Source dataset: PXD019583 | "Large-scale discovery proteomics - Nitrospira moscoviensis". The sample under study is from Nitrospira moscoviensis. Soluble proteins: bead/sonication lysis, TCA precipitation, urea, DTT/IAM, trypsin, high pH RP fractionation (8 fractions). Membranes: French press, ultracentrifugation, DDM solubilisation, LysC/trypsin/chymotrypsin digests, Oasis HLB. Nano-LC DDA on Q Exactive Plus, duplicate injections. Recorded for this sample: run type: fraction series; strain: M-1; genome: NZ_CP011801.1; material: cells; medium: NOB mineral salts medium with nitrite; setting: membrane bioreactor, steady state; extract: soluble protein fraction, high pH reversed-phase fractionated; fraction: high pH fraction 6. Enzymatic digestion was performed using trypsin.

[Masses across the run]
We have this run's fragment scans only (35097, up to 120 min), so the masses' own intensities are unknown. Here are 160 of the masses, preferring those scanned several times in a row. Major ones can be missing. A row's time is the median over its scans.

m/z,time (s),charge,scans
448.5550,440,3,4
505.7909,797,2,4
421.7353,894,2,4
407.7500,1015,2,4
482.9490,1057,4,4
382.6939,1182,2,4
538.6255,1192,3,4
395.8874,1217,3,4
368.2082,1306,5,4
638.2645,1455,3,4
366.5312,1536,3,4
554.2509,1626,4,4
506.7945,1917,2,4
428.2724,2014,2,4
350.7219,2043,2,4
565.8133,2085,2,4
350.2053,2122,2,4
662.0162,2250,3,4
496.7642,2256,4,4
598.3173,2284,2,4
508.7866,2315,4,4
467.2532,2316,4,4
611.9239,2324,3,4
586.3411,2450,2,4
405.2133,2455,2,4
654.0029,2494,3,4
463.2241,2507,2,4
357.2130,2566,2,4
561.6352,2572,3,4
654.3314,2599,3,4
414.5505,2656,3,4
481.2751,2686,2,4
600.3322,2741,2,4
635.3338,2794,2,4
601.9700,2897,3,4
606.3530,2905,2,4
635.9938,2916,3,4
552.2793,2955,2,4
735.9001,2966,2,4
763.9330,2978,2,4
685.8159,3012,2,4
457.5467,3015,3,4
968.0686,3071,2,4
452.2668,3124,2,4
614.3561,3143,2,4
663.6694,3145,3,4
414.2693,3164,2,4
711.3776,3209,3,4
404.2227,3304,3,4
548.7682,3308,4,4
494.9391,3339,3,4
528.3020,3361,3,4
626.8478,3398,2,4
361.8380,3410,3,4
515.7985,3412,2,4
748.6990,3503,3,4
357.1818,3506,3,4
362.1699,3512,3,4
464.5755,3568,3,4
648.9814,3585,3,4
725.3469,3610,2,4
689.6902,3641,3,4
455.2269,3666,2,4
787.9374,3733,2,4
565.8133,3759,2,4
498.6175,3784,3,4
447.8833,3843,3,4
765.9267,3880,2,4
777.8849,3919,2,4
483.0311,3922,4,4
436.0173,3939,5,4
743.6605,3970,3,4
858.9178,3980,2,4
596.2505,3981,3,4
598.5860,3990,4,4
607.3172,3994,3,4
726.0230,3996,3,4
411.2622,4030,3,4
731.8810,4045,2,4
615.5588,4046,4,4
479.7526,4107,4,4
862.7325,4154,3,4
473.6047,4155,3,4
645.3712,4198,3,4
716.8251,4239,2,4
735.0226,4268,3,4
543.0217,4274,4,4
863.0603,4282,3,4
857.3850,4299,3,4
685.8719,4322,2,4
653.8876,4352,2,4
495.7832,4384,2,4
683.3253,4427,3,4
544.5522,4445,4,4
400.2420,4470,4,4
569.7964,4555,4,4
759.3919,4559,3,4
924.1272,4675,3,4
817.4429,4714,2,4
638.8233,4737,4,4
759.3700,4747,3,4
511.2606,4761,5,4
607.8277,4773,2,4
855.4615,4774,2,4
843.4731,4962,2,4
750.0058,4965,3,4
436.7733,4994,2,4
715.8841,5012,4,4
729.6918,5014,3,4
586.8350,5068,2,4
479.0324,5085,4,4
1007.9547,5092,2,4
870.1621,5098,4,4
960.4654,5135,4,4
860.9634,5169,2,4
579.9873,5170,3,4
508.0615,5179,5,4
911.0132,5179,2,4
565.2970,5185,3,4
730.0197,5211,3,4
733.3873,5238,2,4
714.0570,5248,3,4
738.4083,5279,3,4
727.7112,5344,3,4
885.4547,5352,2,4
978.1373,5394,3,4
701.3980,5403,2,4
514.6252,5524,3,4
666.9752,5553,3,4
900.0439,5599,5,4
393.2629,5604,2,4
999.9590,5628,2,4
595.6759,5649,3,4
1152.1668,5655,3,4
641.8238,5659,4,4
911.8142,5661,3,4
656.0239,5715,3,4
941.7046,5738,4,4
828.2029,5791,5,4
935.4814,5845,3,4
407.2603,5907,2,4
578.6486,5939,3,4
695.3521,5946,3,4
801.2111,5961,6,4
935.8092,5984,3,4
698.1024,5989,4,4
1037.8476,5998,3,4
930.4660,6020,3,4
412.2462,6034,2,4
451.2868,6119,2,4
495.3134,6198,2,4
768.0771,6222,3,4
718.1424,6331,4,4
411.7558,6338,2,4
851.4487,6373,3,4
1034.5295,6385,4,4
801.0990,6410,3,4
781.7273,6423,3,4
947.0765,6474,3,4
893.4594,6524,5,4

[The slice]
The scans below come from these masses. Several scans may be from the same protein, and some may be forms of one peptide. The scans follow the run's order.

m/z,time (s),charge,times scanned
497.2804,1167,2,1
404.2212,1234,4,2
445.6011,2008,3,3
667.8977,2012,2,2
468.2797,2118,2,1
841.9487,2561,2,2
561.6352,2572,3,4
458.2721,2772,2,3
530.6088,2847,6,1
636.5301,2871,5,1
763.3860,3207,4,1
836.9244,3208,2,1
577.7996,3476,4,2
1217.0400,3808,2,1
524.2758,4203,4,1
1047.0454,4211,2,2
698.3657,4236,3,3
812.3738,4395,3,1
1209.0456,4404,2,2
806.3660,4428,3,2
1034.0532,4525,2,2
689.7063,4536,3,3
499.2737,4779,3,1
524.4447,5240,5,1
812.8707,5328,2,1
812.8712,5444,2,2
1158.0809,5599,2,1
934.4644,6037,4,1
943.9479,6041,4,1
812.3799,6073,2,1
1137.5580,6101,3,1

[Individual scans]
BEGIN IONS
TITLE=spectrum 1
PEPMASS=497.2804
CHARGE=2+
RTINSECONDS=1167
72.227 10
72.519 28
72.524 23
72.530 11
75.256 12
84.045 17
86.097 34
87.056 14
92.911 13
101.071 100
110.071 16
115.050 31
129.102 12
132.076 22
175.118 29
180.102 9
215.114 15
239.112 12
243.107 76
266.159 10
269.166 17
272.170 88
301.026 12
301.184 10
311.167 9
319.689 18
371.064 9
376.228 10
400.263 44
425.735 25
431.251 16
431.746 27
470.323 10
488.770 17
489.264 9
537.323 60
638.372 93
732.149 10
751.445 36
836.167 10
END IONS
Candidate sequences: {"GGQITHKPR": "confident"}
Protein: Putative Nitrite oxidoreductase, cytochrome c containing membrane subunit (NITMOv2_3640, A0A0K2GHE3)
Marked peaks: 84.045 imm(Q-NH3) | 86.097 imm(L/I) | 87.056 a2 | 101.071 imm(Q) | 110.071 imm(H) | 115.050 b2 | 175.118 y1 | 215.114 a3 | 239.112 internal TH | 243.107 b3 | 266.159 internal HK | 269.166 y4^2 | 272.170 y2 | 319.689 y5^2 | 376.228 y6^2 | 400.263 y3 | 431.251 y7-H2O^2 | 431.746 y7-NH3^2 | 488.770 parent-NH3^2 | 537.323 y4 | 638.372 y5 | 751.445 y6

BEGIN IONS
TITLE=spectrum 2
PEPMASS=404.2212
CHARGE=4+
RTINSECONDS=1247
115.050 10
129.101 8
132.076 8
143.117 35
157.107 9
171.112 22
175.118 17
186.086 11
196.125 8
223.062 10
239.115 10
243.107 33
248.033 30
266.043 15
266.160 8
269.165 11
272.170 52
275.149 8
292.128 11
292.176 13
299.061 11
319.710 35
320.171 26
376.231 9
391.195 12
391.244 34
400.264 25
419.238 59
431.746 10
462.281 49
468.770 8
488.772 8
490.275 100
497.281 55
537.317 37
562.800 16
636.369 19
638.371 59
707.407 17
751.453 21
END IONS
Against scan 1, this peptide measures about 620.31 Da heavier. The peaks in common include that scan's y1, y2, y3, y4^2, y5, y6 and y6^2.
Candidate sequences: {"RYVAMGGQITHKPR": "confident"}
Protein: Putative Nitrite oxidoreductase, cytochrome c containing membrane subunit (NITMOv2_3640, A0A0K2GHE3)
Marked peaks: 115.050 internal GG | 143.117 internal VA-CO | 157.107 y1-H2O | 171.112 internal VA | 175.118 y1 | 186.086 internal GQ | 239.115 internal TH | 243.107 internal GGQ | 266.160 internal HK | 269.165 y4^2 | 272.170 y2 | 292.176 a2 | 320.171 b2 | 376.231 y6^2 | 391.244 a3 | 400.264 y3 | 419.238 b3 | 431.746 y7-NH3^2 | 462.281 a4 | 468.770 y8^2 | 488.772 y9-NH3^2 | 490.275 b4 | 497.281 y9^2 | 562.800 y10^2 | 638.371 y5 | 751.453 y6

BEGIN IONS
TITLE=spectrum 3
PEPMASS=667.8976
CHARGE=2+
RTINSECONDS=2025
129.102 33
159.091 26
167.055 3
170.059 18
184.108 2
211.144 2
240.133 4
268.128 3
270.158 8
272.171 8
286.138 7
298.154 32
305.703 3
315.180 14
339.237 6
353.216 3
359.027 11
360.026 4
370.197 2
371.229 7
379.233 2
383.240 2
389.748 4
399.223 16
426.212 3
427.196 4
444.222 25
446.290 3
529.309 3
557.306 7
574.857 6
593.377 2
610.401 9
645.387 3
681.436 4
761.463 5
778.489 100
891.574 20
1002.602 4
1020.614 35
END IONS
Candidate sequences: {"WKELPAPIKPR": "confident"}
Protein: Putative Nitrite oxidoreductase, cytochrome c containing membrane subunit (NITMOv2_3640, A0A0K2GHE3)
Marked peaks: 159.091 imm(W) | 211.144 internal LP | 272.171 y2 | 298.154 b2-NH3 | 305.703 y5^2 | 315.180 b2 | 339.237 internal PIK | 353.216 internal KEL-H2O | 371.229 internal KEL | 379.233 internal LPAP | 383.240 y3-NH3 | 389.748 y7^2 | 426.212 b3-H2O | 427.196 b3-NH3 | 444.222 b3 | 446.290 y8^2 | 529.309 a4 | 557.306 b4 | 574.857 y10^2 | 593.377 y5-NH3 | 610.401 y5 | 681.436 y6 | 761.463 y7-NH3 | 778.489 y7 | 891.574 y8 | 1002.602 y9-H2O | 1020.614 y9

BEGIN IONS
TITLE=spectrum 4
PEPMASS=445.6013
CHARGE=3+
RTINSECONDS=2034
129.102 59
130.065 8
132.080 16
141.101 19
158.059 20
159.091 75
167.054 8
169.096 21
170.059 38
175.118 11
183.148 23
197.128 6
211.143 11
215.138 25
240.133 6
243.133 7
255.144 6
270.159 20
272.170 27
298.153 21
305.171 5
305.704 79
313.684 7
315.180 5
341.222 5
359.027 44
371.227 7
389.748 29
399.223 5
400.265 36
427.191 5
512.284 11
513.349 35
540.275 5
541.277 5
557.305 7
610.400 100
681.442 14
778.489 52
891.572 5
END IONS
The same neutral mass as scan 3, in a different charge state and at about the same time. Recurring here: that scan's b4, y2, y5, y5^2, y6, y7, y7^2 and y8.
Candidate sequences: {"WKELPAPIKPR": "confident"}
Protein: Putative Nitrite oxidoreductase, cytochrome c containing membrane subunit (NITMOv2_3640, A0A0K2GHE3)
Marked peaks: 141.101 internal PA-CO | 159.091 imm(W) | 169.096 internal PA | 175.118 y1 | 183.148 internal LP-CO | 211.143 internal LP | 215.138 internal EL-CO | 243.133 internal EL | 255.144 y2-NH3 | 272.170 y2 | 298.153 b2-NH3 | 305.704 y5^2 | 315.180 b2 | 341.222 y6^2 | 371.227 internal KEL | 389.748 y7^2 | 400.265 y3 | 427.191 b3-NH3 | 513.349 y4 | 540.275 b4-NH3 | 557.305 b4 | 610.400 y5 | 681.442 y6 | 778.489 y7 | 891.572 y8

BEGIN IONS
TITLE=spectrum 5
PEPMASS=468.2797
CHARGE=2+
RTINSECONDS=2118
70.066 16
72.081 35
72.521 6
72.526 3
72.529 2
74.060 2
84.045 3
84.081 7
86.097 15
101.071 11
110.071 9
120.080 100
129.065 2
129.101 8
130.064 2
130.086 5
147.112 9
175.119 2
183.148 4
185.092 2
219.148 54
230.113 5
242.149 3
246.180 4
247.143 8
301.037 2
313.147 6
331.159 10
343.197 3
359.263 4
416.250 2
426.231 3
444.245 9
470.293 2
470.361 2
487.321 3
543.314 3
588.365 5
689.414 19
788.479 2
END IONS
Candidate sequences: {"FVTTQLVK": "confident"}
Protein: Putative Nitrite oxidoreductase, cytochrome c containing membrane subunit (NITMOv2_3640, A0A0K2GHE3)
Marked peaks: 72.081 imm(V) | 74.060 imm(T) | 84.045 imm(Q-NH3) | 84.081 imm(K-NH3) | 86.097 imm(L/I) | 101.071 imm(Q) | 120.080 imm(F) | 129.101 y1-H2O | 130.086 y1-NH3 | 147.112 y1 | 219.148 a2 | 230.113 internal TQ | 242.149 internal QL | 246.180 y2 | 247.143 b2 | 313.147 internal TTQ-H2O | 331.159 internal TTQ | 343.197 internal TQL | 359.263 y3 | 444.245 internal TTQL | 470.293 y4-NH3 | 487.321 y4 | 588.365 y5 | 689.414 y6 | 788.479 y7

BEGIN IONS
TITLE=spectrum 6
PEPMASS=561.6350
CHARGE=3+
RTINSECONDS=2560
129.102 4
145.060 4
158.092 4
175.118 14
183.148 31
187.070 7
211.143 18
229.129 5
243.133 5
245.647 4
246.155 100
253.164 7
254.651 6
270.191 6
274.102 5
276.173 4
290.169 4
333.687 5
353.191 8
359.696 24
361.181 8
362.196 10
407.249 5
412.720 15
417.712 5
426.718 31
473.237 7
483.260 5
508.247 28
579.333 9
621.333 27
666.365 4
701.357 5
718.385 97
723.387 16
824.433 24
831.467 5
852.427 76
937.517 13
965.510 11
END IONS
Candidate sequences: {"IRHTASGELPLFDAR": "confident"}
Protein: Putative Nitrite oxidoreductase, cytochrome c containing membrane subunit (NITMOv2_3640, A0A0K2GHE3)
Marked peaks: 145.060 internal SG | 158.092 y1-NH3 | 175.118 y1 | 183.148 internal LP-CO | 187.070 internal GE | 211.143 internal LP | 229.129 y2-NH3 | 243.133 internal EL | 245.647 b4-H2O^2 | 246.155 y2 | 253.164 b2-NH3 | 254.651 b4^2 | 270.191 b2 | 274.102 internal SGE | 290.169 b5^2 | 333.687 b6^2 | 353.191 b7-H2O^2 | 359.696 y6^2 | 361.181 y3 | 362.196 b7^2 | 407.249 b3 | 417.712 b8-H2O^2 | 426.718 b8^2 | 473.237 internal PLFD | 483.260 b9^2 | 508.247 y4 | 579.333 b5 | 621.333 y5 | 666.365 b6 | 701.357 y6-NH3 | 718.385 y6 | 723.387 b7 | 824.433 a8 | 831.467 y7 | 852.427 b8 | 937.517 a9 | 965.510 b9

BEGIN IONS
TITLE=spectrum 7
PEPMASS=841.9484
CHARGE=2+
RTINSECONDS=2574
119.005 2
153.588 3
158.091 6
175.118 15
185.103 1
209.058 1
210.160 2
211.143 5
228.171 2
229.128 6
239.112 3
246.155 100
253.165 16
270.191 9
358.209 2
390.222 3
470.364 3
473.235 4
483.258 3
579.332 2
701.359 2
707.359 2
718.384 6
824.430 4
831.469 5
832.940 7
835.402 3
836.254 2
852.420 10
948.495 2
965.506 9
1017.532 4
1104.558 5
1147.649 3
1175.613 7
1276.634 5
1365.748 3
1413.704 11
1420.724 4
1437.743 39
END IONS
The same neutral mass as scan 6, at another charge and at about the same time. Shared peaks include scan 6's b5, b8, b9, b9^2, y1, y2, y6 and y7.
Candidate sequences: {"IRHTASGELPLFDAR": "confident"}
Protein: Putative Nitrite oxidoreductase, cytochrome c containing membrane subunit (NITMOv2_3640, A0A0K2GHE3)
Marked peaks: 158.091 y1-NH3 | 175.118 y1 | 211.143 internal LP | 229.128 y2-NH3 | 239.112 internal HT | 246.155 y2 | 253.165 b2-NH3 | 270.191 b2 | 358.209 internal PLF | 390.222 b3-NH3 | 473.235 internal PLFD | 483.258 b9^2 | 579.332 b5 | 701.359 y6-NH3 | 707.359 y13^2 | 718.384 y6 | 824.430 a8 | 831.469 y7 | 832.940 parent-H2O^2 | 835.402 b8-NH3 | 852.420 b8 | 948.495 b9-NH3 | 965.506 b9 | 1017.532 y9 | 1104.558 y10 | 1276.634 y12 | 1413.704 y13 | 1420.724 b13-NH3 | 1437.743 b13

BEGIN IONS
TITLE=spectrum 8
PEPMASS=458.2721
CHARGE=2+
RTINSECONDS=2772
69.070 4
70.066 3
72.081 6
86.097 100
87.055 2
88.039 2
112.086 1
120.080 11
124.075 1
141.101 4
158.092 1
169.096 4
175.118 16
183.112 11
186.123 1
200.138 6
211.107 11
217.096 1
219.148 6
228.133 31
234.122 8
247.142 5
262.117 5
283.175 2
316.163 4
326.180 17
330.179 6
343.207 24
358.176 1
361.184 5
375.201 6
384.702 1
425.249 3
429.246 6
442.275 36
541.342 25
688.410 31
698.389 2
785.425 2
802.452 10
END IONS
Candidate sequences: {"INFVVPAR": "confident"}
Protein: Putative Nitrite oxidoreductase, cytochrome c containing membrane subunit (NITMOv2_3640, A0A0K2GHE3)
Marked peaks: 70.066 imm(P) | 72.081 imm(V) | 86.097 imm(L/I) | 87.055 imm(N) | 112.086 imm(R-NH3) | 120.080 imm(F) | 141.101 internal PA-CO | 158.092 y1-NH3 | 169.096 internal PA | 175.118 y1 | 200.138 a2 | 211.107 b2-NH3 | 219.148 internal FV-CO | 228.133 b2 | 234.122 internal NF-CO | 247.142 internal FV | 262.117 internal NF | 326.180 y3-NH3 | 343.207 y3 | 358.176 b3-NH3 | 361.184 internal NFV | 375.201 b3 | 425.249 y4-NH3 | 442.275 y4 | 541.342 y5 | 688.410 y6 | 785.425 y7-NH3 | 802.452 y7

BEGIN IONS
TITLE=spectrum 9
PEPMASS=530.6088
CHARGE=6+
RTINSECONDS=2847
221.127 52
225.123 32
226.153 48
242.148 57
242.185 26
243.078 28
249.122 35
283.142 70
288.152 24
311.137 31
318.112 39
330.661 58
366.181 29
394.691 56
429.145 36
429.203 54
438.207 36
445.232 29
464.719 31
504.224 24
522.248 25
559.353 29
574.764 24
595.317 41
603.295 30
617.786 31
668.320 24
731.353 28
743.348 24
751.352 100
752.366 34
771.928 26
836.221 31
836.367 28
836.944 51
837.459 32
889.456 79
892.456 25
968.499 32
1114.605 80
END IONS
Candidate sequences: {"FTDKQSETQTVLQMADLKPKPATEESKK": "tentative"}
Protein: Putative Nitrite oxidoreductase, cytochrome c containing membrane subunit (NITMOv2_3640, A0A0K2GHE3), if the peptide is right
Marked peaks: 221.127 a2 | 249.122 b2 | 318.112 internal MAD | 445.232 y8^2 | 574.764 b10-H2O^2 | 603.295 y5-NH3 | 836.367 b7 | 836.944 y15^2 | 889.456 y8 | 892.456 y16-NH3^2 | 1114.605 y10

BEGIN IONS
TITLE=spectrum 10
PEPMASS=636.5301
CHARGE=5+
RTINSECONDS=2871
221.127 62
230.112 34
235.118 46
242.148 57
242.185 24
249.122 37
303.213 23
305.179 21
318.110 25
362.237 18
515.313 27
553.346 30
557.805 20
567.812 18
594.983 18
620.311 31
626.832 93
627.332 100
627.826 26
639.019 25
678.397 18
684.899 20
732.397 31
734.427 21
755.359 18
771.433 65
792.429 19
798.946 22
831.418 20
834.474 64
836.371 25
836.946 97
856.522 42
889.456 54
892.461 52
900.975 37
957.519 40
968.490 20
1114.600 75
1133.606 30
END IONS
Candidate sequences: {"FTDKQSETQTVLQMADLKPKPATEESKK": "fairly confident"}
Protein: Putative Nitrite oxidoreductase, cytochrome c containing membrane subunit (NITMOv2_3640, A0A0K2GHE3)
Marked peaks: 221.127 a2 | 230.112 internal TQ | 242.148 internal LQ | 242.185 internal LK | 249.122 b2 | 318.110 internal MAD | 362.237 y3 | 557.805 y10^2 | 678.397 y12^2 | 771.433 y14^2 | 836.371 b7 | 836.946 y15^2 | 889.456 y8 | 892.461 y16-NH3^2 | 900.975 y16^2 | 957.519 y17^2 | 1114.600 y10

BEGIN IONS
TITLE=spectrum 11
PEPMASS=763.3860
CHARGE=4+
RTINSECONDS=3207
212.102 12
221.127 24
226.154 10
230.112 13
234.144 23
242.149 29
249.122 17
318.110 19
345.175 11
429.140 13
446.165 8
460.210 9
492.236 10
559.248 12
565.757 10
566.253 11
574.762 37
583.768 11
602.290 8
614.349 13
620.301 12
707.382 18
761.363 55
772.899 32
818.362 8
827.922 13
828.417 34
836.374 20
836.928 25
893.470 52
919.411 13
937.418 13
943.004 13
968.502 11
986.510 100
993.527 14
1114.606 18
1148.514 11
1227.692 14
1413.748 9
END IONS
Compared with scan 10, the neutral mass is about 128.10 Da lighter. Recurring here: that scan's b2 and b7. Shifted by that mass, divided by the ion's charge: scan 10's y3 to 234.144 (y2 here), y8 to 761.363 (y7 here), y10 to 986.510 (y9 here), y12^2 to 614.349 (y11^2 here), y14^2 to 707.382 (y13^2 here).
Candidate sequences: {"FTDKQSETQTVLQMADLKPKPATEESK": "confident"}
Protein: Putative Nitrite oxidoreductase, cytochrome c containing membrane subunit (NITMOv2_3640, A0A0K2GHE3)
Marked peaks: 212.102 internal TQ-H2O | 221.127 a2 | 226.154 internal KP | 230.112 internal TQ | 234.144 y2 | 242.149 internal LQ | 249.122 b2 | 318.110 internal MAD | 345.175 y3-H2O | 446.165 internal QMAD | 460.210 b8-H2O^2 | 574.762 b10-H2O^2 | 583.768 b10^2 | 602.290 b5-H2O | 614.349 y11^2 | 620.301 b5 | 707.382 y13^2 | 761.363 y7 | 772.899 y14^2 | 818.362 b7-H2O | 827.922 y15-H2O^2 | 828.417 y15-NH3^2 | 836.374 b7 | 836.928 y15^2 | 893.470 y16^2 | 919.411 b8-H2O | 937.418 b8 | 943.004 y17^2 | 986.510 y9 | 993.527 y18^2 | 1114.606 y10 | 1148.514 b10-H2O | 1227.692 y11 | 1413.748 y13

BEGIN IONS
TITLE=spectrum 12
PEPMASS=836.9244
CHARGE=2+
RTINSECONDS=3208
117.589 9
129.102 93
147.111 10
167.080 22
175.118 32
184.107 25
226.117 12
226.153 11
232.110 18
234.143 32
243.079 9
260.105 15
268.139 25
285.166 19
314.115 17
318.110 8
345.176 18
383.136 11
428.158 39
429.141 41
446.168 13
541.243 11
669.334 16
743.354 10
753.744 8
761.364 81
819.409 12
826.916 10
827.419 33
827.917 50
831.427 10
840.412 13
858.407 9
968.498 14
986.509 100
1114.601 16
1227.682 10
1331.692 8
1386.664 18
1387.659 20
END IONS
Compared with scan 11, the neutral mass is about 1377.68 Da lighter. Shared peaks include that scan's y2, y7, y9, y10 and y11.
Candidate sequences: {"QMADLKPKPATEESK": "confident"}
Protein: Putative Nitrite oxidoreductase, cytochrome c containing membrane subunit (NITMOv2_3640, A0A0K2GHE3)
Marked peaks: 129.102 y1-H2O | 147.111 y1 | 226.153 internal KP | 232.110 a2 | 234.143 y2 | 243.079 b2-NH3 | 260.105 b2 | 314.115 b3-NH3 | 318.110 internal MAD | 345.176 y3-H2O | 428.158 b4-H2O | 429.141 b4-NH3 | 446.168 b4 | 541.243 b5-H2O | 669.334 b6-H2O | 743.354 y7-H2O | 761.364 y7 | 827.917 parent-H2O^2 | 968.498 y9-H2O | 986.509 y9 | 1114.601 y10 | 1227.682 y11

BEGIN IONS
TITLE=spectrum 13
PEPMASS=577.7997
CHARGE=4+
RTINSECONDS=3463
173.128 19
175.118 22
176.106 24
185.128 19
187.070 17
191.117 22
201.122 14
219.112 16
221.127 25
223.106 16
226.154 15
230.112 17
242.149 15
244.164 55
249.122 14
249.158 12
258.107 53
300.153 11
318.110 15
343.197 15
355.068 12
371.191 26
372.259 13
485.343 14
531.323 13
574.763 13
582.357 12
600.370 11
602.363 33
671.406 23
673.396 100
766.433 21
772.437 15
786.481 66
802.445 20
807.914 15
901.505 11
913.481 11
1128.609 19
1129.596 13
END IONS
Relative to scan 11, this peptide measures about 742.35 Da lighter. The peaks in common include scan 11's b2. Moved by the same mass: scan 11's y9 to 244.164 (y2 here), y10 to 372.259 (y3 here), y11 to 485.343 (y4 here), y13 to 671.406 (y6 here).
Candidate sequences: {"FTDKQSETQTVLQMADLKPK": "fairly confident"}
Protein: Putative Nitrite oxidoreductase, cytochrome c containing membrane subunit (NITMOv2_3640, A0A0K2GHE3)
Marked peaks: 221.127 a2 | 226.154 y2-H2O | 244.164 y2 | 249.122 b2 | 300.153 internal ADL | 318.110 internal MAD | 372.259 y3 | 485.343 y4 | 574.763 b10-H2O^2 | 582.357 y5-H2O | 600.370 y5 | 671.406 y6 | 802.445 y7 | 913.481 y8-NH3

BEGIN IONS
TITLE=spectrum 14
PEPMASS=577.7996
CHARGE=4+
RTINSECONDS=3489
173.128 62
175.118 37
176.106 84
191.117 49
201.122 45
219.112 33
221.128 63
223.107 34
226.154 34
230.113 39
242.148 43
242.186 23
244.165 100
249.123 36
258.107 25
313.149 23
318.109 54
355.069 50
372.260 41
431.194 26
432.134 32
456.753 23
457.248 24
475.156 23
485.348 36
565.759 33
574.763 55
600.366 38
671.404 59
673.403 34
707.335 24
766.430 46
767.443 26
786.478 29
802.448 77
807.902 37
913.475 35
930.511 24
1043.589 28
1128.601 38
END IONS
The same precursor as scan 13 and at about the same time. The peaks in common include that scan's b2, y2, y3, y4, y5, y6 and y7.
Candidate sequences: {"FTDKQSETQTVLQMADLKPK": "confident"}
Protein: Putative Nitrite oxidoreductase, cytochrome c containing membrane subunit (NITMOv2_3640, A0A0K2GHE3)
Marked peaks: 173.128 internal TV-CO | 201.122 internal TV | 221.128 a2 | 226.154 y2-H2O | 230.113 internal TQ | 242.148 internal LQ | 242.186 internal LK | 244.165 y2 | 249.123 b2 | 318.109 internal MAD | 372.260 y3 | 431.194 internal MADL | 456.753 y8-H2O^2 | 457.248 y8-NH3^2 | 485.348 y4 | 574.763 b10-H2O^2 | 600.366 y5 | 671.404 y6 | 707.335 b6 | 802.448 y7 | 913.475 y8-NH3 | 930.511 y8 | 1043.589 y9

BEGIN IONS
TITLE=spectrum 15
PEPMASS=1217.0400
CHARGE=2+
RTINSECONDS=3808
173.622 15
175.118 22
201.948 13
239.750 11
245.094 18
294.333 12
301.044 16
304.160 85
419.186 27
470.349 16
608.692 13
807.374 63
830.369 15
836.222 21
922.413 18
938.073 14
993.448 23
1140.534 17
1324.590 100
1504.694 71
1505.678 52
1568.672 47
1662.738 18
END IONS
Candidate sequences: {"TFSTGVNGTPM[Oxidation]PSFADSTTVDER": "fairly confident"}
Protein: Putative Nitrite oxidoreductase, cytochrome c containing membrane subunit (NITMOv2_3640, A0A0K2GHE3)
Marked peaks: 175.118 y1 | 245.094 internal PM[Oxidation] | 304.160 y2 | 419.186 y3 | 807.374 y7 | 922.413 y8 | 993.448 y9 | 1140.534 y10 | 1324.590 y12 | 1568.672 y14

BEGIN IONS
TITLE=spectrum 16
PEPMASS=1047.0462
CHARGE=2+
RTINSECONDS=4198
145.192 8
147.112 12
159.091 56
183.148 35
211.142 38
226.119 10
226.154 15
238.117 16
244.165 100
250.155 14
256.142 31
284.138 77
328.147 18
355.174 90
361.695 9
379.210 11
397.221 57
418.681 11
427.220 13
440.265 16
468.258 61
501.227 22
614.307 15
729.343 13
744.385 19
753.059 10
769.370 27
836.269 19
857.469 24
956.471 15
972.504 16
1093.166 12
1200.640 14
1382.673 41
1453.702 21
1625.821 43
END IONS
Candidate sequences: {"LPWAPTEVNIDIKEQDPK": "fairly confident"}
Protein: Putative Nitrite oxidoreductase, cytochrome c containing membrane subunit (NITMOv2_3640, A0A0K2GHE3)
Marked peaks: 147.112 y1 | 159.091 imm(W) | 183.148 a2 | 211.142 b2 | 226.154 y2-H2O | 244.165 y2 | 256.142 internal PW-CO | 284.138 internal PW | 328.147 internal PTE | 355.174 internal PWA | 379.210 b3-H2O | 397.221 b3 | 427.220 internal PTEV | 440.265 a4 | 468.258 b4 | 501.227 internal KEQD | 744.385 y6 | 857.469 y7 | 972.504 y8 | 1625.821 y14

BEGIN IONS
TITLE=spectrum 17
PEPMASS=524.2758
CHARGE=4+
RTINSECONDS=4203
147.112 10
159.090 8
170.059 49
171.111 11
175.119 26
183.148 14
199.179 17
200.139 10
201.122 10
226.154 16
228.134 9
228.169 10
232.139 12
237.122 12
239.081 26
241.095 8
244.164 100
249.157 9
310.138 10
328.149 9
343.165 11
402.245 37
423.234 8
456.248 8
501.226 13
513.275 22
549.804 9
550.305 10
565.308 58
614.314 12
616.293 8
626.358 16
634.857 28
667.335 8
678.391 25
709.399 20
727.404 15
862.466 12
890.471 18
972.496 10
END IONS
Candidate sequences: {"LPWAPTEVNIDIKEQDPK selected as M+1": "leaning"}
Protein: Putative Nitrite oxidoreductase, cytochrome c containing membrane subunit (NITMOv2_3640, A0A0K2GHE3), if the peptide is right
Marked peaks: 147.112 y1 | 159.090 imm(W) | 183.148 a2 | 226.154 y2-H2O | 244.164 y2 | 310.138 internal PTE-H2O | 328.149 internal PTE | 501.226 internal KEQD | 565.308 b5 | 616.293 y5 | 972.496 y8

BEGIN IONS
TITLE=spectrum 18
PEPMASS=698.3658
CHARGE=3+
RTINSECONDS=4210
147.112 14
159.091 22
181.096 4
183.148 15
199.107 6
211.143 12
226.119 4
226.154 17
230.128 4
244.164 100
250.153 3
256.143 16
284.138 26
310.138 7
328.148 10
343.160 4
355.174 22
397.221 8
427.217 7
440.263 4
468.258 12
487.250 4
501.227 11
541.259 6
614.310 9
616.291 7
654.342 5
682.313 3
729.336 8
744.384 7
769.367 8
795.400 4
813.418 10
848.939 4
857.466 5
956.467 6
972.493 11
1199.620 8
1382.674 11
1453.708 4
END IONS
The same neutral mass as scan 16, at another charge and at about the same time. Recurring here: that scan's b2, b3, b4, y1, y2, y6, y7 and y8.
Candidate sequences: {"LPWAPTEVNIDIKEQDPK": "confident"}
Protein: Putative Nitrite oxidoreductase, cytochrome c containing membrane subunit (NITMOv2_3640, A0A0K2GHE3)
Marked peaks: 147.112 y1 | 159.091 imm(W) | 181.096 internal PT-H2O | 183.148 a2 | 199.107 internal PT | 211.143 b2 | 226.154 y2-H2O | 244.164 y2 | 256.143 internal PW-CO | 284.138 internal PW | 310.138 internal PTE-H2O | 328.148 internal PTE | 343.160 internal EVN | 355.174 internal PWA | 397.221 b3 | 427.217 internal PTEV | 440.263 a4 | 468.258 b4 | 487.250 y4 | 501.227 internal KEQD | 541.259 internal PTEVN | 616.291 y5 | 654.342 internal PTEVNI | 682.313 internal PWAPTE | 744.384 y6 | 795.400 b7 | 813.418 y14^2 | 848.939 y15^2 | 857.466 y7 | 972.493 y8 | 1199.620 y10

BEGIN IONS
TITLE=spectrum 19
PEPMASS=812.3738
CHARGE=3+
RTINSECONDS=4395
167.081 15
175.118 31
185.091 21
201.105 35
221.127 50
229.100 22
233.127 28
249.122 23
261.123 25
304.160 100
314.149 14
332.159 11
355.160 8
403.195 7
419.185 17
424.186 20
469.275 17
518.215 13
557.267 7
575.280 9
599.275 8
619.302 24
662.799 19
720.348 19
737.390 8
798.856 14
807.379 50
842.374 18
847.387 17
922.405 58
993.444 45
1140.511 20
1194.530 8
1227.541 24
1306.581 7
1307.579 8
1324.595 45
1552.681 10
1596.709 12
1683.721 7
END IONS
Candidate sequences: {"TFSTGVNGTPM[Oxidation]PSFADSTTVDER selected as M+2": "fairly confident"}
Protein: Putative Nitrite oxidoreductase, cytochrome c containing membrane subunit (NITMOv2_3640, A0A0K2GHE3)
Marked peaks: 167.081 internal PS-H2O | 175.118 y1 | 185.091 internal PS | 221.127 a2 | 249.122 b2 | 304.160 y2 | 314.149 internal PSF-H2O | 332.159 internal PSF | 403.195 internal PSFA | 419.185 y3 | 575.280 b6-H2O | 619.302 y5 | 662.799 y12^2 | 720.348 y6 | 807.379 y7 | 847.387 b9-H2O | 922.405 y8 | 993.444 y9 | 1140.511 y10 | 1227.541 y11 | 1306.581 y12-H2O | 1307.579 y12-NH3 | 1324.595 y12

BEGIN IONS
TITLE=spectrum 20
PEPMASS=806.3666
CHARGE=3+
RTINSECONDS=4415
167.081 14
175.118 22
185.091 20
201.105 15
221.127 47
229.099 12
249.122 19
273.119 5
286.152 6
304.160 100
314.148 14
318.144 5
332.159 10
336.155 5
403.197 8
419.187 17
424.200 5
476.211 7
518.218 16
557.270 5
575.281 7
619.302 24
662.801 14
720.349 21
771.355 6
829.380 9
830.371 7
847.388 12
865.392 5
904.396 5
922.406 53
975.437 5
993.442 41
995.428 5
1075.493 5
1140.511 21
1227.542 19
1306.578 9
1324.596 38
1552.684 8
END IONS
Compared with scan 15, the neutral mass is about 15.99 Da lighter. Recurring here: that scan's y1, y2, y3, y8, y9, y10 and y12. Moved by the same mass: that scan's y14 to 1552.684.
Candidate sequences: {"TFSTGVNGTPMPSFADSTTVDER": "confident"}
Protein: Putative Nitrite oxidoreductase, cytochrome c containing membrane subunit (NITMOv2_3640, A0A0K2GHE3)
Marked peaks: 167.081 internal PS-H2O | 175.118 y1 | 185.091 internal PS | 201.105 internal PM-CO | 221.127 a2 | 229.099 internal PM | 249.122 b2 | 273.119 internal NGT | 286.152 y2-H2O | 304.160 y2 | 314.148 internal PSF-H2O | 318.144 b3-H2O | 332.159 internal PSF | 336.155 b3 | 403.197 internal PSFA | 419.187 y3 | 476.211 b5-H2O | 575.281 b6-H2O | 619.302 y5 | 662.801 y12^2 | 720.349 y6 | 847.388 b9-H2O | 904.396 y8-H2O | 922.406 y8 | 975.437 y9-H2O | 993.442 y9 | 1140.511 y10 | 1227.542 y11 | 1306.578 y12-H2O | 1324.596 y12 | 1552.684 y14

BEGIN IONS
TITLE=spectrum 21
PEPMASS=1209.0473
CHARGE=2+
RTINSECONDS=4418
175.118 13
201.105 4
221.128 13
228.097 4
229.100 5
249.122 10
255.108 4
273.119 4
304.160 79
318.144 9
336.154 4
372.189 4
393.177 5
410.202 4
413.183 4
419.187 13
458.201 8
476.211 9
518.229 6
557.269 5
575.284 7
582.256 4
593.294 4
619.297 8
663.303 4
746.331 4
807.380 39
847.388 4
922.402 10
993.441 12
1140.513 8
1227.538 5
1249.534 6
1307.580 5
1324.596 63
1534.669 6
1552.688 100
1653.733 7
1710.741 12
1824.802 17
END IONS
Same neutral mass as scan 20, in a different charge state and at about the same time. The peaks in common include that scan's y3, y5, y8, y9, y10, y11, y12 and y14.
Candidate sequences: {"TFSTGVNGTPMPSFADSTTVDER": "confident"}
Protein: Putative Nitrite oxidoreductase, cytochrome c containing membrane subunit (NITMOv2_3640, A0A0K2GHE3)
Marked peaks: 175.118 y1 | 201.105 internal PM-CO | 221.128 a2 | 229.100 internal PM | 249.122 b2 | 255.108 internal NGT-H2O | 273.119 internal NGT | 304.160 y2 | 318.144 b3-H2O | 336.154 b3 | 372.189 internal TGVN | 393.177 internal FSTG | 413.183 internal PMPS | 419.187 y3 | 476.211 b5-H2O | 575.284 b6-H2O | 593.294 b6 | 619.297 y5 | 807.380 y7 | 847.388 b9-H2O | 922.402 y8 | 993.441 y9 | 1140.513 y10 | 1227.538 y11 | 1307.580 y12-NH3 | 1324.596 y12 | 1534.669 y14-H2O | 1552.688 y14 | 1653.733 y15 | 1824.802 y17

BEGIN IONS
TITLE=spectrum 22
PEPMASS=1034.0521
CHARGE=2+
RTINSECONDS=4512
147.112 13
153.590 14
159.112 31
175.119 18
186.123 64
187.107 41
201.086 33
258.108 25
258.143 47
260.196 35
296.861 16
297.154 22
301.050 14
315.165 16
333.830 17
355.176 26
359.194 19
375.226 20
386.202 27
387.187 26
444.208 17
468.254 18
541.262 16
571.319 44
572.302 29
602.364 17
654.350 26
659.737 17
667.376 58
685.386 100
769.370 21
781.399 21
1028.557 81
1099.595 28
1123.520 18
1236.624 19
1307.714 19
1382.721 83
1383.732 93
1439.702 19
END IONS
Candidate sequences: {"SVAEGKLPWAPTEVNIDIK": "confident"}
Protein: Putative Nitrite oxidoreductase, cytochrome c containing membrane subunit (NITMOv2_3640, A0A0K2GHE3)
Marked peaks: 147.112 y1 | 159.112 a2 | 186.123 internal GK | 187.107 b2 | 201.086 internal AE | 258.108 internal AEG | 258.143 b3 | 260.196 y2 | 297.154 internal EGK-H2O | 315.165 internal EGK | 355.176 internal PWA | 359.194 a4 | 375.226 y3 | 386.202 internal AEGK | 387.187 b4 | 444.208 b5 | 541.262 internal PTEVN | 572.302 b6 | 667.376 b7-H2O | 685.386 b7 | 781.399 b15-H2O^2 | 1028.557 y9 | 1099.595 y10 | 1382.721 y12 | 1383.732 y12 M+1

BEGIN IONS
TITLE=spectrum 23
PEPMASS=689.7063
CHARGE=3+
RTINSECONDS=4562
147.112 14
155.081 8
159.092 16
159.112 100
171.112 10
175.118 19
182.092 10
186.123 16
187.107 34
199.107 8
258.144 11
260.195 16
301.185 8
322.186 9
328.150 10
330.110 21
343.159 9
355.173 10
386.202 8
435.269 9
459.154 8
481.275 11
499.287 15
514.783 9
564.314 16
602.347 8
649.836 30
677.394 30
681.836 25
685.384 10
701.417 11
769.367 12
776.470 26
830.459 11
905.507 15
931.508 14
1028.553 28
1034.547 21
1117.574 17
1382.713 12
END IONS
Same neutral mass as scan 22, in a different charge state. The peaks in common include scan 22's b2, b3, b7, y1, y2, y9 and y12.
Candidate sequences: {"SVAEGKLPWAPTEVNIDIK": "confident"}
Protein: Putative Nitrite oxidoreductase, cytochrome c containing membrane subunit (NITMOv2_3640, A0A0K2GHE3)
Marked peaks: 147.112 y1 | 159.092 imm(W) | 159.112 a2 | 171.112 internal VA | 186.123 internal GK | 187.107 b2 | 199.107 internal PT | 258.144 b3 | 260.195 y2 | 328.150 internal PTE | 343.159 internal EVN | 355.173 internal PWA | 386.202 internal AEGK | 514.783 y9^2 | 602.347 y5 | 685.384 b7 | 701.417 y6 | 830.459 y7 | 931.508 y8 | 1028.553 y9 | 1382.713 y12

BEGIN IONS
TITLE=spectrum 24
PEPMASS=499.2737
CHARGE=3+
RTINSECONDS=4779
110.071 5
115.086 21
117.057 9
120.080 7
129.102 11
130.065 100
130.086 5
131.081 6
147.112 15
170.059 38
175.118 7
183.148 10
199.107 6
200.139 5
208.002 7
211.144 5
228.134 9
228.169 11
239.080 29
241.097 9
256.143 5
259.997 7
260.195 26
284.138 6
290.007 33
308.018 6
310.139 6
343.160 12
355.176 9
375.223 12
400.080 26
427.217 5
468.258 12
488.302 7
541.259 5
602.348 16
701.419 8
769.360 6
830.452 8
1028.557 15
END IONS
Against scan 22, this peptide measures about 571.29 Da lighter. Recurring here: scan 22's y1, y2, y3 and y9.
Candidate sequences: {"LPWAPTEVNIDIK": "confident"}
Protein: Putative Nitrite oxidoreductase, cytochrome c containing membrane subunit (NITMOv2_3640, A0A0K2GHE3)
Marked peaks: 129.102 y1-H2O | 130.086 y1-NH3 | 147.112 y1 | 183.148 a2 | 211.144 b2 | 260.195 y2 | 343.160 internal EVN | 355.176 internal PWA | 375.223 y3 | 427.217 internal PTEV | 468.258 b4 | 488.302 y4 | 541.259 internal PTEVN | 602.348 y5 | 701.419 y6 | 830.452 y7 | 1028.557 y9

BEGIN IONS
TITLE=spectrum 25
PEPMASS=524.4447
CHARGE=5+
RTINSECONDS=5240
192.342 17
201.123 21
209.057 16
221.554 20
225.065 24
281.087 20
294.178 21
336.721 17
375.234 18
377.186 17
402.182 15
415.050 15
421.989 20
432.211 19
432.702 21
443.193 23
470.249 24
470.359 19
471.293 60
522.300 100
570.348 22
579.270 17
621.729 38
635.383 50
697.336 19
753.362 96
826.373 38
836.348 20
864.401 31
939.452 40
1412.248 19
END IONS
Candidate sequences: {"GDGNAFNLKDDWGFSIQPADWHK": "tentative"}
Protein: Putative Nitrite oxidoreductase, cytochrome c containing membrane subunit (NITMOv2_3640, A0A0K2GHE3), if the peptide is right
Marked peaks: 377.186 y6^2 | 432.211 y7-H2O^2 | 432.702 y7-NH3^2 | 470.249 y3 | 753.362 y6 | 864.401 y7-NH3
Likely co-fragmented peptide: MTHIVDELLFLSR (3+, m/z 525.28): 375.234 y3 | 522.300 y4 | 635.383 y5 | 697.336 b6 | 826.373 b7

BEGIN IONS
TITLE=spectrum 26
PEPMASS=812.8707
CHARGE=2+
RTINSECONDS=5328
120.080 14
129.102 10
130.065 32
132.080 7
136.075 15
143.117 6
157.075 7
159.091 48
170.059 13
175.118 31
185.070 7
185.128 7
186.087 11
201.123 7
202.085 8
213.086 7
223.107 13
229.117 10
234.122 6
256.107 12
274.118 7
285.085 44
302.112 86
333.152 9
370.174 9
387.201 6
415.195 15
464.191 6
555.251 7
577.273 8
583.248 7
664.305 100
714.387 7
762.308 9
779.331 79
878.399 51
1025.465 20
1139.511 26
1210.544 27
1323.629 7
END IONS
Candidate sequences: {"WDIANFVN[Deamidated]SLC[Carbamidomethyl]ER": "confident"}
Protein: Putative Nitrite oxidoreductase, cytochrome c containing membrane subunit (NITMOv2_3640, A0A0K2GHE3)
Marked peaks: 120.080 imm(F) | 159.091 imm(W) | 175.118 y1 | 185.128 internal IA | 186.087 internal AN | 201.123 internal SL | 229.117 internal DI | 274.118 a2 | 302.112 b2 | 333.152 internal ANF | 387.201 a3 | 415.195 b3 | 464.191 y3 | 577.273 y4 | 583.248 b5-NH3 | 664.305 y5 | 762.308 y6-NH3 | 779.331 y6 | 878.399 y7 | 1025.465 y8 | 1139.511 y9 | 1210.544 y10 | 1323.629 y11

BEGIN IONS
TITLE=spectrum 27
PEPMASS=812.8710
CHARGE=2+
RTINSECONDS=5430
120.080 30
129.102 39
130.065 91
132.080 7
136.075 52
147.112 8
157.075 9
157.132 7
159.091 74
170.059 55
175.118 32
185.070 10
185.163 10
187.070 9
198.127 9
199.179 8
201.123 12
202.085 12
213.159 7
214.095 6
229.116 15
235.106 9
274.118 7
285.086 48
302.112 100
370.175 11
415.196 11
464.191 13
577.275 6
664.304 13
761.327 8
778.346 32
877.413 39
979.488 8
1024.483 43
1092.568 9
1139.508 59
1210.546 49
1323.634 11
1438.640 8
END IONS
Same precursor as scan 26, but 2 min later. A modification may sit on another residue here, which would move the fragments between the two sites. Recurring here: scan 26's b3, y1, y3, y4, y5, y9, y10 and y11.
Candidate sequences: {"WDIAN[Deamidated]FVNSLC[Carbamidomethyl]ER": "confident"}
Protein: Putative Nitrite oxidoreductase, cytochrome c containing membrane subunit (NITMOv2_3640, A0A0K2GHE3)
Marked peaks: 120.080 imm(F) | 159.091 imm(W) | 175.118 y1 | 187.070 internal AN[Deamidated] | 201.123 internal SL | 229.116 internal DI | 274.118 a2 | 302.112 b2 | 415.196 b3 | 464.191 y3 | 577.275 y4 | 664.304 y5 | 761.327 y6-NH3 | 778.346 y6 | 877.413 y7 | 1024.483 y8 | 1139.508 y9 | 1210.546 y10 | 1323.634 y11

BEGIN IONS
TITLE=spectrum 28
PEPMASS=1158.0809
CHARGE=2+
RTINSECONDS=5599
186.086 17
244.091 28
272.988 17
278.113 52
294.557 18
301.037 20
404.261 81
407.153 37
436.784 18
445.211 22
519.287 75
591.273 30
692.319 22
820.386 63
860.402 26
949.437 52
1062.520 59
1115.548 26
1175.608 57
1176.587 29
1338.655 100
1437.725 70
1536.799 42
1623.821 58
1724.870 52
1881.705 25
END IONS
Candidate sequences: {"ALYNETSVVYLLEWDDRTK": "confident"}
Protein: Putative Nitrite oxidoreductase, cytochrome c containing membrane subunit (NITMOv2_3640, A0A0K2GHE3)
Marked peaks: 244.091 internal NE | 278.113 internal YN | 404.261 y3 | 407.153 internal YNE | 445.211 b4-NH3 | 519.287 y4 | 591.273 b5 | 692.319 b6 | 820.386 y6 | 860.402 b8-H2O | 949.437 y7 | 1062.520 y8 | 1175.608 y9 | 1338.655 y10 | 1437.725 y11 | 1536.799 y12 | 1623.821 y13 | 1724.870 y14

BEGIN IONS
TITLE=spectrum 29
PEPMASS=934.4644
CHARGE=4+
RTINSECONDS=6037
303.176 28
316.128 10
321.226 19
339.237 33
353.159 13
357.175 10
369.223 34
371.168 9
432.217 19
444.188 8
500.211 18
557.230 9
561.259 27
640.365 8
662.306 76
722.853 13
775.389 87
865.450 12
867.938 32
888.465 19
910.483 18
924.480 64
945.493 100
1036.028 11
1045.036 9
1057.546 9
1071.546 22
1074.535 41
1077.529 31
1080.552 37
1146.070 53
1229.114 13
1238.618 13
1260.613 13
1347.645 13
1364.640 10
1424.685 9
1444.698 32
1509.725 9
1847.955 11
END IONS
Candidate sequences: {"KPIPGQNDLFETVTHGLPGSAMPSWEGILTEEQR": "fairly confident"}
Protein: Putative Nitrite oxidoreductase, cytochrome c containing membrane subunit (NITMOv2_3640, A0A0K2GHE3)
Marked peaks: 303.176 y2 | 316.128 internal WE | 321.226 b3-H2O | 339.237 b3 | 353.159 internal PSW-H2O | 371.168 internal PSW | 432.217 y3 | 444.188 internal PGSAM | 500.211 internal PSWE | 557.230 internal PSWEG | 561.259 y4 | 662.306 y5 | 722.853 y12^2 | 775.389 y6 | 867.938 b16^2 | 888.465 y7 | 924.480 b17^2 | 945.493 y8 | 1036.028 b20-H2O^2 | 1045.036 b20^2 | 1071.546 b21-H2O^2 | 1074.535 y9 | 1080.552 b21^2 | 1146.070 b22^2 | 1229.114 b24-H2O^2 | 1260.613 y10 | 1347.645 y11 | 1444.698 y12 | 1847.955 b17

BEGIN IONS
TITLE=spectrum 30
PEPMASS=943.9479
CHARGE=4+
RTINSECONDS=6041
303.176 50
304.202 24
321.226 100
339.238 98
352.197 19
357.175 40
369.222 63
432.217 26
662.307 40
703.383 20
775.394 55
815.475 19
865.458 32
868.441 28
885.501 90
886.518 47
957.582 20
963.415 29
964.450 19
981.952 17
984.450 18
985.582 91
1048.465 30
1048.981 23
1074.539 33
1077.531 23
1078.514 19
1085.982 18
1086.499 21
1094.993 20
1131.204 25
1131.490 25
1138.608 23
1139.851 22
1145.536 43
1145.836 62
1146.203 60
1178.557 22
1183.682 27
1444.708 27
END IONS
Candidate sequences: none found

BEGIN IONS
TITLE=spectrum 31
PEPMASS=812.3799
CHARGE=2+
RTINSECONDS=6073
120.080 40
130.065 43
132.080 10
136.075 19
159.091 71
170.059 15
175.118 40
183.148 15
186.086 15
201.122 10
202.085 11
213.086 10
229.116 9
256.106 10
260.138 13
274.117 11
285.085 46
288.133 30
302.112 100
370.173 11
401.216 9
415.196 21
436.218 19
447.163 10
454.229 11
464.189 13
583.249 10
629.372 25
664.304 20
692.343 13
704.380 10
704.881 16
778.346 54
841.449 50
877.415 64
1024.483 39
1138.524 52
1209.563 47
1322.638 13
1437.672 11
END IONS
Compared with scan 26, the neutral mass is about 0.98 Da lighter. Recurring here: that scan's b2, b3, y1, y3 and y5. Shifted by that mass: that scan's y6 to 778.346, y7 to 877.415, y8 to 1024.483, y9 to 1138.524, y10 to 1209.563.
Candidate sequences: {"WDIANFVNSLC[Carbamidomethyl]ER": "confident"}
Protein: Putative Nitrite oxidoreductase, cytochrome c containing membrane subunit (NITMOv2_3640, A0A0K2GHE3)
Marked peaks: 120.080 imm(F) | 159.091 imm(W) | 175.118 y1 | 186.086 internal AN | 201.122 internal SL | 229.116 internal DI | 274.117 a2 | 302.112 b2 | 415.196 b3 | 447.163 y3-NH3 | 464.189 y3 | 583.249 b5-NH3 | 664.304 y5 | 778.346 y6 | 877.415 y7 | 1024.483 y8 | 1138.524 y9 | 1209.563 y10 | 1322.638 y11 | 1437.672 y12

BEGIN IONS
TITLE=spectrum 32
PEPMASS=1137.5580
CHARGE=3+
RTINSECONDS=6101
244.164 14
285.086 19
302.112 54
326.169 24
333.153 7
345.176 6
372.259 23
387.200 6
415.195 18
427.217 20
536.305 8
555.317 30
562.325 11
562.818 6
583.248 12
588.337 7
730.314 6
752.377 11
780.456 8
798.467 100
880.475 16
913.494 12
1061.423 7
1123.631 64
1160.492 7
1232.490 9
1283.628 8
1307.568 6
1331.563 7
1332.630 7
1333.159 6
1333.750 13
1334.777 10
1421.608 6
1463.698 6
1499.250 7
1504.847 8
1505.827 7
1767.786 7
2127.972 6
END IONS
Candidate sequences: {"WDIANFVNSLC[Carbamidomethyl]ERDADGNPLPIDPLTDKPK": "fairly confident"}
Protein: Putative Nitrite oxidoreductase, cytochrome c containing membrane subunit (NITMOv2_3640, A0A0K2GHE3)
Marked peaks: 244.164 y2 | 302.112 b2 | 326.169 internal PID | 333.153 internal ANF | 345.176 internal TDK | 372.259 y3 | 387.200 a3 | 415.195 b3 | 427.217 internal DPLT | 536.305 internal PLPID | 562.325 y10^2 | 583.248 b5-NH3 | 588.337 y5 | 730.314 b6-NH3 | 780.456 y7-H2O | 798.467 y7 | 913.494 y8 | 1123.631 y10

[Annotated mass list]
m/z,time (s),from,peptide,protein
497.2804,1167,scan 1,GGQITHKPR,"Putative Nitrite oxidoreductase, cytochrome c containing membrane subunit (A0A0K2GHE3)"
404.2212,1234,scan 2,RYVAMGGQITHKPR,"Putative Nitrite oxidoreductase, cytochrome c containing membrane subunit (A0A0K2GHE3)"
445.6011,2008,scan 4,WKELPAPIKPR,"Putative Nitrite oxidoreductase, cytochrome c containing membrane subunit (A0A0K2GHE3)"
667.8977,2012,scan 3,WKELPAPIKPR,"Putative Nitrite oxidoreductase, cytochrome c containing membrane subunit (A0A0K2GHE3)"
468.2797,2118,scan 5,FVTTQLVK,"Putative Nitrite oxidoreductase, cytochrome c containing membrane subunit (A0A0K2GHE3)"
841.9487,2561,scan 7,IRHTASGELPLFDAR,"Putative Nitrite oxidoreductase, cytochrome c containing membrane subunit (A0A0K2GHE3)"
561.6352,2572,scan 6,IRHTASGELPLFDAR,"Putative Nitrite oxidoreductase, cytochrome c containing membrane subunit (A0A0K2GHE3)"
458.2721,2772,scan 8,INFVVPAR,"Putative Nitrite oxidoreductase, cytochrome c containing membrane subunit (A0A0K2GHE3)"
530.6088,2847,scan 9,FTDKQSETQTVLQMADLKPKPATEESKK (uncertain),"Putative Nitrite oxidoreductase, cytochrome c containing membrane subunit (A0A0K2GHE3), if the peptide is right"
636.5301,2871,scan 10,FTDKQSETQTVLQMADLKPKPATEESKK,"Putative Nitrite oxidoreductase, cytochrome c containing membrane subunit (A0A0K2GHE3)"
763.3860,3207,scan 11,FTDKQSETQTVLQMADLKPKPATEESK,"Putative Nitrite oxidoreductase, cytochrome c containing membrane subunit (A0A0K2GHE3)"
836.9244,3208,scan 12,QMADLKPKPATEESK,"Putative Nitrite oxidoreductase, cytochrome c containing membrane subunit (A0A0K2GHE3)"
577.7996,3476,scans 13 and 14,FTDKQSETQTVLQMADLKPK,"Putative Nitrite oxidoreductase, cytochrome c containing membrane subunit (A0A0K2GHE3)"
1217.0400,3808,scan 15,TFSTGVNGTPM[Oxidation]PSFADSTTVDER,"Putative Nitrite oxidoreductase, cytochrome c containing membrane subunit (A0A0K2GHE3)"
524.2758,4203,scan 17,LPWAPTEVNIDIKEQDPK selected as M+1 (uncertain),"Putative Nitrite oxidoreductase, cytochrome c containing membrane subunit (A0A0K2GHE3), if the peptide is right"
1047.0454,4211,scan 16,LPWAPTEVNIDIKEQDPK,"Putative Nitrite oxidoreductase, cytochrome c containing membrane subunit (A0A0K2GHE3)"
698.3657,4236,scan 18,LPWAPTEVNIDIKEQDPK,"Putative Nitrite oxidoreductase, cytochrome c containing membrane subunit (A0A0K2GHE3)"
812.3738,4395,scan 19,TFSTGVNGTPM[Oxidation]PSFADSTTVDER selected as M+2,"Putative Nitrite oxidoreductase, cytochrome c containing membrane subunit (A0A0K2GHE3)"
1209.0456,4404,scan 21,TFSTGVNGTPMPSFADSTTVDER,"Putative Nitrite oxidoreductase, cytochrome c containing membrane subunit (A0A0K2GHE3)"
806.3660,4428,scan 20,TFSTGVNGTPMPSFADSTTVDER,"Putative Nitrite oxidoreductase, cytochrome c containing membrane subunit (A0A0K2GHE3)"
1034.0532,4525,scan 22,SVAEGKLPWAPTEVNIDIK,"Putative Nitrite oxidoreductase, cytochrome c containing membrane subunit (A0A0K2GHE3)"
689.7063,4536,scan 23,SVAEGKLPWAPTEVNIDIK,"Putative Nitrite oxidoreductase, cytochrome c containing membrane subunit (A0A0K2GHE3)"
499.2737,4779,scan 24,LPWAPTEVNIDIK,"Putative Nitrite oxidoreductase, cytochrome c containing membrane subunit (A0A0K2GHE3)"
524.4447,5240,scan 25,GDGNAFNLKDDWGFSIQPADWHK (uncertain),"Putative Nitrite oxidoreductase, cytochrome c containing membrane subunit (A0A0K2GHE3), if the peptide is right"
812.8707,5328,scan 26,WDIANFVN[Deamidated]SLC[Carbamidomethyl]ER,"Putative Nitrite oxidoreductase, cytochrome c containing membrane subunit (A0A0K2GHE3)"
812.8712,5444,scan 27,WDIAN[Deamidated]FVNSLC[Carbamidomethyl]ER,"Putative Nitrite oxidoreductase, cytochrome c containing membrane subunit (A0A0K2GHE3)"
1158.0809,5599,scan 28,ALYNETSVVYLLEWDDRTK,"Putative Nitrite oxidoreductase, cytochrome c containing membrane subunit (A0A0K2GHE3)"
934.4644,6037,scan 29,KPIPGQNDLFETVTHGLPGSAMPSWEGILTEEQR,"Putative Nitrite oxidoreductase, cytochrome c containing membrane subunit (A0A0K2GHE3)"
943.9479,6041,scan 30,unknown,-
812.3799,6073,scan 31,WDIANFVNSLC[Carbamidomethyl]ER,"Putative Nitrite oxidoreductase, cytochrome c containing membrane subunit (A0A0K2GHE3)"
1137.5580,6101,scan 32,WDIANFVNSLC[Carbamidomethyl]ERDADGNPLPIDPLTDKPK,"Putative Nitrite oxidoreductase, cytochrome c containing membrane subunit (A0A0K2GHE3)"

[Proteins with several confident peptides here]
- Scans 1, 2, 3, 4, 5, 6, 7, 8, 10, 11, 12, 13, 14, 15, 16, 18, 19, 20, 21, 22, 23, 24, 26, 27, 28, 29, 31 and 32: 18 peptides of Putative Nitrite oxidoreductase, cytochrome c containing membrane subunit (NITMOv2_3640, A0A0K2GHE3). These scans cover residues 97-145, 151-158, 162-189, 252-312, 333-346, 359-401 and 430-440 of its 591 residues. Scans 9, 17 and 25 may belong here too.